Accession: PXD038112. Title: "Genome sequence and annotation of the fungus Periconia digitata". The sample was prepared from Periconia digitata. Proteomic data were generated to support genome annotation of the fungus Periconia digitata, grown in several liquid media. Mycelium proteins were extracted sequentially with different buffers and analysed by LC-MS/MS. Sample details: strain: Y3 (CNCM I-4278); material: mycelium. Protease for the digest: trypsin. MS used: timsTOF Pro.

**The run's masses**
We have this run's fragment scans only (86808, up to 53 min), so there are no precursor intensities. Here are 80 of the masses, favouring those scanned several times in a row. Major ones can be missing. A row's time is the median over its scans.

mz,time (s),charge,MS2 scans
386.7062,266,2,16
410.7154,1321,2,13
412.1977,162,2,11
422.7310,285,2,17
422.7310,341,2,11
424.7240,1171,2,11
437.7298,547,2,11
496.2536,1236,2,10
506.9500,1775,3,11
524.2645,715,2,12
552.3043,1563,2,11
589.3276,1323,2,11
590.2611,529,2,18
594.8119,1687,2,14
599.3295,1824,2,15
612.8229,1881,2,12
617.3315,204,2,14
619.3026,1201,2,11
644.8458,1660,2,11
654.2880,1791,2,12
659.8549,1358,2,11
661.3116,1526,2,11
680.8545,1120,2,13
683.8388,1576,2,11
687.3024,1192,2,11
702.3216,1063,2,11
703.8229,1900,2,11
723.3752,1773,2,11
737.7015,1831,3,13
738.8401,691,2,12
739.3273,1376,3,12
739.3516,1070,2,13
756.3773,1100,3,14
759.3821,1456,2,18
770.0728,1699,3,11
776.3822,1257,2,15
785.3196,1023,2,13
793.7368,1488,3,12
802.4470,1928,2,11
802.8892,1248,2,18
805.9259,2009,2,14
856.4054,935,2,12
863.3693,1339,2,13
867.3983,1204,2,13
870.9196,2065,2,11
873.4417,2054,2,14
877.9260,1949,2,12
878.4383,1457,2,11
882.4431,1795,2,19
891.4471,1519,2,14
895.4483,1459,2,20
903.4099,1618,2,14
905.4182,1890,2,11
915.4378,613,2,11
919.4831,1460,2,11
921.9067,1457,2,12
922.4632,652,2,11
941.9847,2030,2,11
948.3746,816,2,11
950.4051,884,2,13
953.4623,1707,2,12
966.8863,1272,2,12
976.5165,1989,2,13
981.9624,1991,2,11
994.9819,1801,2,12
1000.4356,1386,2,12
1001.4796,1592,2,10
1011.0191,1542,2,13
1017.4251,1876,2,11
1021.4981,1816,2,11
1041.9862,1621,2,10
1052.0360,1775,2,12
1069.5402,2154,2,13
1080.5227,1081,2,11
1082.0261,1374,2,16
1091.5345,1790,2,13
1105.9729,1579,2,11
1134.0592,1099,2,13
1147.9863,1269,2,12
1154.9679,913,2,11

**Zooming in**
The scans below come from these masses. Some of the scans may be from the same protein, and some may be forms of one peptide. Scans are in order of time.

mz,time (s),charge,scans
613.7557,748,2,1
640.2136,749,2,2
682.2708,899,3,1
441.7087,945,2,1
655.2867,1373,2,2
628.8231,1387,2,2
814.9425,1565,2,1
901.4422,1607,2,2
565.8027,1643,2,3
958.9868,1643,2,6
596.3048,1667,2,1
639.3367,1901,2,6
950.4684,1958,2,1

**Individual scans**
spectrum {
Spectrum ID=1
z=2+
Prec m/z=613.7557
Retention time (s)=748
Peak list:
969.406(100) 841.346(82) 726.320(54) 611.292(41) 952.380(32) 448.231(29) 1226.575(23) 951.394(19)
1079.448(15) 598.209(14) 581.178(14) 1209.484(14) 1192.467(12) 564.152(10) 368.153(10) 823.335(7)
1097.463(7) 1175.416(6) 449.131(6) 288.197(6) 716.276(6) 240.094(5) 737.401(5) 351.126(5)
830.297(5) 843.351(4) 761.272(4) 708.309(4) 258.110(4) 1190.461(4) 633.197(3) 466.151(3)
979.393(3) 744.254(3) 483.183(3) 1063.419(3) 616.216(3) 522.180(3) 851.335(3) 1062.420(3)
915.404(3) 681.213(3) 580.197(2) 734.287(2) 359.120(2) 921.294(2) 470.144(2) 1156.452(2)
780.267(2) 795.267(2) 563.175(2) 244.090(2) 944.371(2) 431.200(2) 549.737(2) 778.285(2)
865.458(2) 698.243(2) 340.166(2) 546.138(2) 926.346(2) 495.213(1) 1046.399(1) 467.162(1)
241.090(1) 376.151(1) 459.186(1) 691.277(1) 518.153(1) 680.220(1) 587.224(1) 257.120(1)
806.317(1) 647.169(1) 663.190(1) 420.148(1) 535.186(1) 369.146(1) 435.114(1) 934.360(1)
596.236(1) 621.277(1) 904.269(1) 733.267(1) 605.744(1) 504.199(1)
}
Assignments: 448.231 (y3); 611.292 (y4); 726.320 (y5); 841.346 (y6); 969.406 (y7); 1097.463 (y8); 258.110 (b2); 616.216 (b5); 431.200 (y3-NH3); 708.309 (y5-H2O); 823.335 (y6-H2O); 951.394 (y7-H2O); 952.380 (y7-NH3); 1079.448 (y8-H2O); 240.094 (b2-H2O); 368.153 (b3-H2O); 483.183 (b4-H2O); 598.209 (b5-H2O); 761.272 (b6-H2O); 921.294 (b7-H2O); 244.090 (internal QD); 359.120 (internal QDD); 522.180 (internal QDDY)
Ranking:
#1 EQQDDYC[+57.0215]IR, probability 99%
From: acetyl-CoA C-acetyltransferase (PDIGIT_LOCUS2014, A0A9W4U300)

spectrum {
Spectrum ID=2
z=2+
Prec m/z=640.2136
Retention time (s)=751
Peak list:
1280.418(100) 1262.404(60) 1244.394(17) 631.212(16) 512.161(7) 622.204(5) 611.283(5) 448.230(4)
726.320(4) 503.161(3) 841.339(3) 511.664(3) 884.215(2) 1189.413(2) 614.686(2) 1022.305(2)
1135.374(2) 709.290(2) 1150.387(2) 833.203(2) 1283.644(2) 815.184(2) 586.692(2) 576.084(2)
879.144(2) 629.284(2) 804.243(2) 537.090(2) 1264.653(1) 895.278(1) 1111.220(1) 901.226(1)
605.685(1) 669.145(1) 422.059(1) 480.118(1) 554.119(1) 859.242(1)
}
Assignments: no ion series assigned
Ranking: none found

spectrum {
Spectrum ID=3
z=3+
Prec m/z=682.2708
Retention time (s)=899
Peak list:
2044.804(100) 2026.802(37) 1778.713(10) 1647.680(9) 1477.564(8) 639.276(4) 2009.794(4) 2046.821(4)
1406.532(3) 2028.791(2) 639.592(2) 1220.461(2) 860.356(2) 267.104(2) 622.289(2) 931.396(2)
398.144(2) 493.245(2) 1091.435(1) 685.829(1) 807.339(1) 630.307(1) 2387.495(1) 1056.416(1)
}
Assignments: 493.245 (y4); 630.307 (y5); 860.356 (y7); 931.396 (y8); 1091.435 (y9); 1220.461 (y10); 1406.532 (y12); 1477.564 (y13); 1647.680 (y15); 1778.713 (y16); 267.104 (b2); 398.144 (b3); 639.276 (b6); 807.339 (b8-H2O); 2044.804 (parent)
Ranking:
#1 EHMGLAGEEC[+57.0215]ADDHGFNR, probability 99%
From: acetyl-CoA C-acetyltransferase (PDIGIT_LOCUS2014, A0A9W4U300)

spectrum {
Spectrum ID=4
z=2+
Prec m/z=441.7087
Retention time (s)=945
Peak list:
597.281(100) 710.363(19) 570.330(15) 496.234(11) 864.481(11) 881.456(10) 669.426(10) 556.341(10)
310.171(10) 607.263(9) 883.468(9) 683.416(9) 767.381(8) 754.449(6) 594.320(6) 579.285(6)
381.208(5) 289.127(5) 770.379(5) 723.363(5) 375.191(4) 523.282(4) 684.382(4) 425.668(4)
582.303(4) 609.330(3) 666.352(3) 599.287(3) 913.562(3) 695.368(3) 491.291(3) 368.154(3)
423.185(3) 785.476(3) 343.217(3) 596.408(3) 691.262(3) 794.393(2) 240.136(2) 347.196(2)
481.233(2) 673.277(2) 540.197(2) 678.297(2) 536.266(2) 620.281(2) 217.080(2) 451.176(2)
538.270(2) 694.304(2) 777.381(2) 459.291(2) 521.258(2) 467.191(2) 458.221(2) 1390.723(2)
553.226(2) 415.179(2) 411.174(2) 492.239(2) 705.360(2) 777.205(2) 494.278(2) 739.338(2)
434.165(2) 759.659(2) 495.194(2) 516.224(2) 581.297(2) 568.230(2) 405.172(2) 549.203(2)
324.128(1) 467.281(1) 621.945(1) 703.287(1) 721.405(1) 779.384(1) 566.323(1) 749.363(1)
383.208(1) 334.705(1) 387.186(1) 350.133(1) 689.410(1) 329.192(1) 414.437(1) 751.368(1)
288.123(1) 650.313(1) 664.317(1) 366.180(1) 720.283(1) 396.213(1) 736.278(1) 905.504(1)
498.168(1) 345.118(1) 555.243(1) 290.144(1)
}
Assignments: 310.171 (y2); 381.208 (y3); 496.234 (y4); 597.281 (y5); 710.363 (y6); 767.381 (y7); 387.186 (b4); 375.191 (y7-H2O++); 350.133 (internal DAY); 451.176 (internal TDAY)
Ranking:
#1 DGLTDAYK, probability 99%
From: acetyl-CoA C-acetyltransferase (PDIGIT_LOCUS2014, A0A9W4U300)

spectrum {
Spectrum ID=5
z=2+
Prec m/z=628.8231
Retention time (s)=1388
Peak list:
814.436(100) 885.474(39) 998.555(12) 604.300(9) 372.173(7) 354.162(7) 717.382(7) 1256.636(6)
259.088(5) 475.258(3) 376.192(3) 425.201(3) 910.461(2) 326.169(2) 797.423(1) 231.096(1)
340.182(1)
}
Assignments: 376.192 (y4); 475.258 (y5); 604.300 (y6); 717.382 (y7); 814.436 (y8); 885.474 (y9); 998.555 (y10); 259.088 (b2); 372.173 (b3); 354.162 (b3-H2O); 425.201 (b4-H2O); 231.096 (a2); 1256.636 (parent); 340.182 (internal PIE)
Ranking:
#1 EEIAPIEVSGGR, probability 99%
From: acetyl-CoA C-acetyltransferase (PDIGIT_LOCUS2014, A0A9W4U300)

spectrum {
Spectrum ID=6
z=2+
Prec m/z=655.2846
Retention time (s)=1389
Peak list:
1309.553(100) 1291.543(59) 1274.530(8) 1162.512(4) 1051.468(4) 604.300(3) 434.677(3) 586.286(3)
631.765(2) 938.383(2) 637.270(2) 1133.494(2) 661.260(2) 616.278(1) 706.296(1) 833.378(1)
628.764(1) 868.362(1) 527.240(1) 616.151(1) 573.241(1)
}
Assignments: 938.383 (y9); 1051.468 (y10); 1162.512 (y11-H2O); 1309.553 (parent)
Ranking:
#1 EEIAPIEVSGGR with an iron(III) ion in place of three protons (+52.911 Da); the site is not settled, probability 40%
From: acetyl-CoA C-acetyltransferase (PDIGIT_LOCUS2014, A0A9W4U300), if the peptide is right

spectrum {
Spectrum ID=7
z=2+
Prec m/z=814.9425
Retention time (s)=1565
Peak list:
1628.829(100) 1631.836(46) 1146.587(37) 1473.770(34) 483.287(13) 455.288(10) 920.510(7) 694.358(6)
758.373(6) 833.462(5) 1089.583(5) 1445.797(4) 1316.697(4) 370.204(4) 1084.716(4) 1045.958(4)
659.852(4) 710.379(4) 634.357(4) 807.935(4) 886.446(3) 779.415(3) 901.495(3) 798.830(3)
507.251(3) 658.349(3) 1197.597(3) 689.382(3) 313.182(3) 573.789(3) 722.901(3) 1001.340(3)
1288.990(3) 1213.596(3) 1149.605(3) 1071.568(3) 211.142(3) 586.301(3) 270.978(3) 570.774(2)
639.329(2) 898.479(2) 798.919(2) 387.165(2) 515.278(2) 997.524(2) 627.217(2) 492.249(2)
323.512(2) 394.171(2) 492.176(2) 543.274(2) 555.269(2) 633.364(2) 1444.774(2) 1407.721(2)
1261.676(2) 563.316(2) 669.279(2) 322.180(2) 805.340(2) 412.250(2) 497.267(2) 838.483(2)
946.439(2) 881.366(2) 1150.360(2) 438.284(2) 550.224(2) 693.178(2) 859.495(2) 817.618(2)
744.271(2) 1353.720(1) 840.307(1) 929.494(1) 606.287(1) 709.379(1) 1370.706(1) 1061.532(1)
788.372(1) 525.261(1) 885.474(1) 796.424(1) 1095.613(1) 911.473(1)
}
Assignments: 633.364 (y6); 833.462 (y8); 920.510 (y9); 525.261 (y10++); 1146.587 (y11); 573.789 (y11++); 1316.697 (y13); 694.358 (y14++); 1444.774 (y15); 779.415 (y16++); 313.182 (b4); 370.204 (b5); 483.287 (b6); 709.379 (b8); 796.424 (b9); 1370.706 (y14-NH3)
Ranking:
#1 AIGAGLPESTVATTVNK, probability 99%
From: acetyl-CoA C-acetyltransferase (PDIGIT_LOCUS2014, A0A9W4U300)

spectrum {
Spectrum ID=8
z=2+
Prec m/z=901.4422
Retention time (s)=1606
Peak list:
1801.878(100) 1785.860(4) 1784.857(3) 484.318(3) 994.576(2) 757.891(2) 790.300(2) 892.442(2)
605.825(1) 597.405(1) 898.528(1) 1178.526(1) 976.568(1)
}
Assignments: 484.318 (y4); 597.405 (y5); 994.576 (y8); 757.891 (y13++); 790.300 (b8-H2O); 892.442 (parent-H2O++)
Ranking:
#1 GTESMSNTPHYLPVLR, probability 90%
From: acetyl-CoA C-acetyltransferase (PDIGIT_LOCUS2014, A0A9W4U300)

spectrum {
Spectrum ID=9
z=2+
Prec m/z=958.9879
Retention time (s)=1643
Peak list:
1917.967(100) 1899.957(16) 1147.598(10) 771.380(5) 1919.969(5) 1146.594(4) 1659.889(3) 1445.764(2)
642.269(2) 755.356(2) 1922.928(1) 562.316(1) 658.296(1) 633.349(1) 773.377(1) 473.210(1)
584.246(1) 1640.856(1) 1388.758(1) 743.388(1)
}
Compared with scan 7, the neutral mass is about 288.09 Da heavier. The peaks in common include that scan's y6 and y11. Shifted by that mass: that scan's b5 to 658.296 (b7 here), b6 to 771.380 (b8 here).
Assignments: 562.316 (y5); 633.349 (y6); 1146.594 (y11); 473.210 (b4); 658.296 (b7); 771.380 (b8); 584.246 (b6-NH3); 743.388 (a8)
Ranking:
#1 QC[+57.0215]AIGAGLPESTVATTVNK, probability 90%
From: acetyl-CoA C-acetyltransferase (PDIGIT_LOCUS2014, A0A9W4U300)

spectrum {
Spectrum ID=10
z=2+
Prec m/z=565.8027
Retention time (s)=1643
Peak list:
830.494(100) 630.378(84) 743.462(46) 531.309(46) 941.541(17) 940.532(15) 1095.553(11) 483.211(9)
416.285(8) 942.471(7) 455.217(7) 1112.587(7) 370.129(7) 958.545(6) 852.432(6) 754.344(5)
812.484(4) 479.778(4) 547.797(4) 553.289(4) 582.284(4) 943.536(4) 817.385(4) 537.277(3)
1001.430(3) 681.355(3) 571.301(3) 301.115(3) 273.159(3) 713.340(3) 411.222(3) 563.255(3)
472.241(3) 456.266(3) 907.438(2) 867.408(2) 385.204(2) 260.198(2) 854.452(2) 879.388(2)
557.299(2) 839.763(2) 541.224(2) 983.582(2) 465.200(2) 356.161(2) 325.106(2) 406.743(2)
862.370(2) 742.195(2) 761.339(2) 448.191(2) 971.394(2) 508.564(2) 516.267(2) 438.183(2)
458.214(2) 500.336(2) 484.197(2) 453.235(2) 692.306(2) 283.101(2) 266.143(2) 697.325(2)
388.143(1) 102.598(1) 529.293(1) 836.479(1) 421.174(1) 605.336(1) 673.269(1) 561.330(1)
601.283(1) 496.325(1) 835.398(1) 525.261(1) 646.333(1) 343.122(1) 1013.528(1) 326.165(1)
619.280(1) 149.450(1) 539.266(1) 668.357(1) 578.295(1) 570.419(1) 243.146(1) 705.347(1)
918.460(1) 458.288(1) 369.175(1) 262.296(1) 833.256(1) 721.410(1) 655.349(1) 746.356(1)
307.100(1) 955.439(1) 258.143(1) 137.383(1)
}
Assignments: 260.198 (y2); 416.285 (y4); 531.309 (y5); 630.378 (y6); 743.462 (y7); 830.494 (y8); 958.545 (y9); 479.778 (y9++); 301.115 (b3); 388.143 (b4); 812.484 (y8-H2O); 406.743 (y8-H2O++); 940.532 (y9-H2O); 283.101 (b3-H2O); 370.129 (b4-H2O); 483.211 (b5-H2O); 484.197 (b5-NH3); 582.284 (b6-H2O); 754.344 (b8-H2O); 385.204 (internal LVDG); 941.541 (y9-H2O 13C)
Ranking:
#1 GDQSLVDGVLK, probability 99%
From: acetyl-CoA C-acetyltransferase (PDIGIT_LOCUS2014, A0A9W4U300)

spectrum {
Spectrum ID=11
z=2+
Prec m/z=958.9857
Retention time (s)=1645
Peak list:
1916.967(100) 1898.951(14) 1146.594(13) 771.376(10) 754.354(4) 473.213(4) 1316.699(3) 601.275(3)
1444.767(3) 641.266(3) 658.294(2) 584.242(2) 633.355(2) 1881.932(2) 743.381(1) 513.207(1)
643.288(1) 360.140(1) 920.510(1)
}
The same precursor as scan 9 and at about the same time. Recurring here: that scan's b4, b7, b8, y6 and y11.
Assignments: 633.355 (y6); 920.510 (y9); 1146.594 (y11); 1316.699 (y13); 1444.767 (y15); 473.213 (b4); 601.275 (b6); 658.294 (b7); 771.376 (b8); 513.207 (b5-NH3); 584.242 (b6-NH3); 641.266 (b7-NH3); 754.354 (b8-NH3); 743.381 (a8); 1916.967 (parent)
Ranking:
#1 QC[+57.0215]AIGAGLPESTVATTVNK, probability 90%
From: acetyl-CoA C-acetyltransferase (PDIGIT_LOCUS2014, A0A9W4U300)

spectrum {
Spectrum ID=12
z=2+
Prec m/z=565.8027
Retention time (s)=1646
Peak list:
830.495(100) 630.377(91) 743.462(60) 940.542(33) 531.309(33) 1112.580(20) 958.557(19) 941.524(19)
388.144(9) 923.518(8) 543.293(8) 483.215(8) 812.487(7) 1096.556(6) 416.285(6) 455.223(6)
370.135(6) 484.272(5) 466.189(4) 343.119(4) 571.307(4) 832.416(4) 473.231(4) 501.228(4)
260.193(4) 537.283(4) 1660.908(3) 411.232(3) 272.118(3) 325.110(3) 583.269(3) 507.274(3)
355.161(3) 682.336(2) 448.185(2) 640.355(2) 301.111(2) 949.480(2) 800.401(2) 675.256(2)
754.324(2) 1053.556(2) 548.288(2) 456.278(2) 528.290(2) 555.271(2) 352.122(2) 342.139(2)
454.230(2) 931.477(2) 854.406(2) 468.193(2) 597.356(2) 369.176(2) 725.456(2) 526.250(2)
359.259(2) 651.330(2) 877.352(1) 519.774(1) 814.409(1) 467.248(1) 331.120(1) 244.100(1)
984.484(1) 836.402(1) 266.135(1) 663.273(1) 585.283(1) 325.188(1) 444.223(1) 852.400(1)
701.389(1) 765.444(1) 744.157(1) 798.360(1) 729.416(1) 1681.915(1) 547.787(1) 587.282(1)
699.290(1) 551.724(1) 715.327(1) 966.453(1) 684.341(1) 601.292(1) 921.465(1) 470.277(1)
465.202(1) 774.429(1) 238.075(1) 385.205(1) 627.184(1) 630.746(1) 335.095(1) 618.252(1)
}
The same precursor as scan 10 and at about the same time. The peaks in common include scan 10's b4, y2, y4, y5, y6, y7, y8 and y9.
Assignments: 260.193 (y2); 359.259 (y3); 416.285 (y4); 531.309 (y5); 630.377 (y6); 743.462 (y7); 830.495 (y8); 958.557 (y9); 537.283 (y10++); 301.111 (b3); 388.144 (b4); 501.228 (b5); 715.327 (b7); 984.484 (b10); 725.456 (y7-H2O); 812.487 (y8-H2O); 940.542 (y9-H2O); 941.524 (y9-NH3); 528.290 (y10-H2O++); 370.135 (b4-H2O); 483.215 (b5-H2O); 583.269 (b6-NH3); 754.324 (b8-H2O); 473.231 (a5); 331.120 (internal DQS); 385.205 (internal LVDG)
Ranking:
#1 GDQSLVDGVLK, probability 99%
From: acetyl-CoA C-acetyltransferase (PDIGIT_LOCUS2014, A0A9W4U300)

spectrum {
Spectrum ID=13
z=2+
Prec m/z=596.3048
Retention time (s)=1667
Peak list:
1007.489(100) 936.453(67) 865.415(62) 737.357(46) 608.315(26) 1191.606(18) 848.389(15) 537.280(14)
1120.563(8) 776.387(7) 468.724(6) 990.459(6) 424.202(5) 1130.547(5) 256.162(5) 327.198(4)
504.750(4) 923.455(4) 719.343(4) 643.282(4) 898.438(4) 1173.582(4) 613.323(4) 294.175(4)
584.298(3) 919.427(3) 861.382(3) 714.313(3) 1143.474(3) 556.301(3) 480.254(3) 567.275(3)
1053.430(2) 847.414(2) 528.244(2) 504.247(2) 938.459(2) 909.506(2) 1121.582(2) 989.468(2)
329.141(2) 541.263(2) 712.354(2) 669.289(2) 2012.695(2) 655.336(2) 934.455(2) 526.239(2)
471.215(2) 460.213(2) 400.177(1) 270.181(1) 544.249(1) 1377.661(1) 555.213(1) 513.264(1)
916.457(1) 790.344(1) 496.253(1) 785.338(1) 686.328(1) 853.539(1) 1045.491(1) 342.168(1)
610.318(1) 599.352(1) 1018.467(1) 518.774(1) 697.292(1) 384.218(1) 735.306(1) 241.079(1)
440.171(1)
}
Assignments: 294.175 (y2); 480.254 (y3); 537.280 (y4); 608.315 (y5); 737.357 (y6); 865.415 (y7); 936.453 (y8); 468.724 (y8++); 1007.489 (y9); 504.247 (y9++); 1120.563 (y10); 256.162 (b3); 327.198 (b4); 584.298 (b6); 655.336 (b7); 712.354 (b8); 898.438 (b9); 1045.491 (b10); 719.343 (y6-H2O); 847.414 (y7-H2O); 848.389 (y7-NH3); 424.202 (y7-H2O++); 919.427 (y8-NH3); 460.213 (y8-NH3++); 989.468 (y9-H2O); 990.459 (y9-NH3); 567.275 (b6-NH3); 556.301 (a6); 1191.606 (parent); 329.141 (internal AQE); 384.218 (internal LAAQ); 400.177 (internal AAQE)
Ranking:
#1 ALAAQEAGWFK, probability 99%
From: acetyl-CoA C-acetyltransferase (PDIGIT_LOCUS2014, A0A9W4U300)

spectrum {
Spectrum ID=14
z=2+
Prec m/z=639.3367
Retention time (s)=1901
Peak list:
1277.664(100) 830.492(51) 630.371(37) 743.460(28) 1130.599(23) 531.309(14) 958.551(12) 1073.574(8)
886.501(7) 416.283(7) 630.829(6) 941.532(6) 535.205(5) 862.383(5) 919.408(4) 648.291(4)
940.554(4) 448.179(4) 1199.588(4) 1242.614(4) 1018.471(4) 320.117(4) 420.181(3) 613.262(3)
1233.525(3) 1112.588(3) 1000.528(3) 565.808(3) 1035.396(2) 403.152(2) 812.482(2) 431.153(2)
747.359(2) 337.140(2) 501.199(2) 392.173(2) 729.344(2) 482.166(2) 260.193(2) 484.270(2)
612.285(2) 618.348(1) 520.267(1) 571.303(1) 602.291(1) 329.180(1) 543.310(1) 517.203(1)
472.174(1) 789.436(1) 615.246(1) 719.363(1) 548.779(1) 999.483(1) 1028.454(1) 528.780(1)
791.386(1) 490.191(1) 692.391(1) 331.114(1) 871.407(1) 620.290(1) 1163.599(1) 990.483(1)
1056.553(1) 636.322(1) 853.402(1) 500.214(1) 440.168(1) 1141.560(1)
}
Relative to scan 10, this peptide measures about 147.07 Da heavier. Shared peaks include scan 10's y2, y4, y5, y6, y7, y8 and y9. Moved by the same mass: scan 10's b3 to 448.179 (b4 here), b4 to 535.205 (b5 here).
Assignments: 260.193 (y2); 416.283 (y4); 531.309 (y5); 630.371 (y6); 743.460 (y7); 830.492 (y8); 958.551 (y9); 1073.574 (y10); 1130.599 (y11); 565.808 (y11++); 320.117 (b3); 448.179 (b4); 535.205 (b5); 648.291 (b6); 747.359 (b7); 862.383 (b8); 919.408 (b9); 1018.471 (b10); 812.482 (y8-H2O); 940.554 (y9-H2O); 941.532 (y9-NH3); 1056.553 (y10-NH3); 528.780 (y10-NH3++); 1112.588 (y11-H2O); 431.153 (b4-NH3); 517.203 (b5-H2O); 729.344 (b7-H2O); 420.181 (a4); 719.363 (a7); 990.483 (a10); 630.829 (parent-NH3++); 1277.664 (parent); 329.180 (internal QSL)
Ranking:
#1 FGDQSLVDGVLK, probability 99%
From: acetyl-CoA C-acetyltransferase (PDIGIT_LOCUS2014, A0A9W4U300)

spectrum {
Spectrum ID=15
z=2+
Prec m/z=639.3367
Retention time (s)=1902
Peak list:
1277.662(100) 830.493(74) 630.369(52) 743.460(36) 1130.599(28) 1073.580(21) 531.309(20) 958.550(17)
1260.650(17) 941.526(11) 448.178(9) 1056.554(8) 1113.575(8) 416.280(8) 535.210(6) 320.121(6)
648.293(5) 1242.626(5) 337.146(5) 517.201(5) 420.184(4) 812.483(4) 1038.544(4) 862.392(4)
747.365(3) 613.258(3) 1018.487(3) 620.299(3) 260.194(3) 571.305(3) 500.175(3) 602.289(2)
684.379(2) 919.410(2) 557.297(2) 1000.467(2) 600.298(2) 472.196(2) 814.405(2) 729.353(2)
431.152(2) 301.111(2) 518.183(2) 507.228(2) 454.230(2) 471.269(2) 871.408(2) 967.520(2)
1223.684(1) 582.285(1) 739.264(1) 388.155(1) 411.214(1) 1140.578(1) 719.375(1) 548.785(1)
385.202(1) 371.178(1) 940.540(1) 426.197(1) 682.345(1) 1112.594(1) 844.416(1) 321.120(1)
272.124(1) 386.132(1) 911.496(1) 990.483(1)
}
The same precursor as scan 14 and at about the same time. The peaks in common include scan 14's y4, y5, y6, y7, y8, y9, y10 and y11.
Assignments: 260.194 (y2); 416.280 (y4); 531.309 (y5); 630.369 (y6); 743.460 (y7); 830.493 (y8); 958.550 (y9); 1073.580 (y10); 1130.599 (y11); 320.121 (b3); 448.178 (b4); 535.210 (b5); 648.293 (b6); 747.365 (b7); 862.392 (b8); 919.410 (b9); 1018.487 (b10); 812.483 (y8-H2O); 940.540 (y9-H2O); 941.526 (y9-NH3); 471.269 (y9-NH3++); 1056.554 (y10-NH3); 1112.594 (y11-H2O); 1113.575 (y11-NH3); 557.297 (y11-NH3++); 431.152 (b4-NH3); 517.201 (b5-H2O); 518.183 (b5-NH3); 729.353 (b7-H2O); 1000.467 (b10-H2O); 420.184 (a4); 620.299 (a6); 990.483 (a10); 1277.662 (parent); 272.124 (internal VDG); 301.111 (internal GDQ); 385.202 (internal LVDG)
Ranking:
#1 FGDQSLVDGVLK, probability 99%
From: acetyl-CoA C-acetyltransferase (PDIGIT_LOCUS2014, A0A9W4U300)

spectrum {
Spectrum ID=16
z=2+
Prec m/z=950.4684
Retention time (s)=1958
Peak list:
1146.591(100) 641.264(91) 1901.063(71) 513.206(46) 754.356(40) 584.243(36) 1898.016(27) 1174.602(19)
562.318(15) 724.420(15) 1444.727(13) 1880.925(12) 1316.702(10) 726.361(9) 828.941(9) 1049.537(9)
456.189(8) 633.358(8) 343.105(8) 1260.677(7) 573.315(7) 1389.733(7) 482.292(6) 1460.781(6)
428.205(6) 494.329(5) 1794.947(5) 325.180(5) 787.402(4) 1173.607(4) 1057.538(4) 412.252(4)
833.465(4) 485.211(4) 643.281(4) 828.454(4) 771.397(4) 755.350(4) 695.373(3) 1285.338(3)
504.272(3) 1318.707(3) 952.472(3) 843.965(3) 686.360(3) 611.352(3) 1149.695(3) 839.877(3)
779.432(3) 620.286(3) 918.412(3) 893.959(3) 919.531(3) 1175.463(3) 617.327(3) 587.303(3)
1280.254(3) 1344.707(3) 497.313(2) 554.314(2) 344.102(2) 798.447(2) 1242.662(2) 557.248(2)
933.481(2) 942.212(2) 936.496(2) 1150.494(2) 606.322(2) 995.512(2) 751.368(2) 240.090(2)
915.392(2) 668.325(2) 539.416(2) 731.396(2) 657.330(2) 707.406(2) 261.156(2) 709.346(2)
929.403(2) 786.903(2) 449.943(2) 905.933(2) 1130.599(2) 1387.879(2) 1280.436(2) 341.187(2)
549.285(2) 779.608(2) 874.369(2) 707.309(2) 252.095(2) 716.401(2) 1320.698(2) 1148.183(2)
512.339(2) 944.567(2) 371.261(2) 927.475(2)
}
Relative to scan 11, the neutral mass is about 17.03 Da lighter. Shared peaks include scan 11's y6, y11 and y13. Shifted by that mass: that scan's b4 to 456.189, b6 to 584.243, b7 to 641.264, b8 to 754.356.
Assignments: 261.156 (y2); 562.318 (y5); 633.358 (y6); 833.465 (y8); 1049.537 (y10); 1146.591 (y11); 1316.702 (y13); 779.432 (y16++); 343.105 (b3); 456.189 (b4); 513.206 (b5); 584.243 (b6); 641.264 (b7); 754.356 (b8); 1242.662 (y12-NH3); 1150.494 (b12-H2O); 726.361 (a8)
Ranking:
#1 [-17.0265]-QC[+57.0215]AIGAGLPESTVATTVNK, probability 99%
From: acetyl-CoA C-acetyltransferase (PDIGIT_LOCUS2014, A0A9W4U300)

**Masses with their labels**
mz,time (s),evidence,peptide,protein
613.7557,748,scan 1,EQQDDYC[+57.0215]IR,acetyl-CoA C-acetyltransferase (A0A9W4U300)
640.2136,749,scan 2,unknown,-
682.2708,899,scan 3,EHMGLAGEEC[+57.0215]ADDHGFNR,acetyl-CoA C-acetyltransferase (A0A9W4U300)
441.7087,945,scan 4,DGLTDAYK,acetyl-CoA C-acetyltransferase (A0A9W4U300)
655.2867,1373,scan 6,"EEIAPIEVSGGR plus an iron(III) ion in place of three protons (+52.911 Da), site not determined (only a guess)","acetyl-CoA C-acetyltransferase (A0A9W4U300), if the peptide is right"
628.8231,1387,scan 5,EEIAPIEVSGGR,acetyl-CoA C-acetyltransferase (A0A9W4U300)
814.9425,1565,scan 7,AIGAGLPESTVATTVNK,acetyl-CoA C-acetyltransferase (A0A9W4U300)
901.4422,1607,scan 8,GTESMSNTPHYLPVLR,acetyl-CoA C-acetyltransferase (A0A9W4U300)
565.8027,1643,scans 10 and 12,GDQSLVDGVLK,acetyl-CoA C-acetyltransferase (A0A9W4U300)
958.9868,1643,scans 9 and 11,QC[+57.0215]AIGAGLPESTVATTVNK,acetyl-CoA C-acetyltransferase (A0A9W4U300)
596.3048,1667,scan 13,ALAAQEAGWFK,acetyl-CoA C-acetyltransferase (A0A9W4U300)
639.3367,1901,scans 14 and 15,FGDQSLVDGVLK,acetyl-CoA C-acetyltransferase (A0A9W4U300)
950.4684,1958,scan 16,[-17.0265]-QC[+57.0215]AIGAGLPESTVATTVNK,acetyl-CoA C-acetyltransferase (A0A9W4U300)

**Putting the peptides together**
- Scans 1, 3, 4, 5, 7, 8, 9, 10, 11, 12, 13, 14, 15 and 16: 10 peptides of acetyl-CoA C-acetyltransferase (PDIGIT_LOCUS2014, A0A9W4U300). These scans cover residues 20-38, 66-81, 86-105, 107-133 and 138-160 of its 347 residues. Scan 6 may belong here too.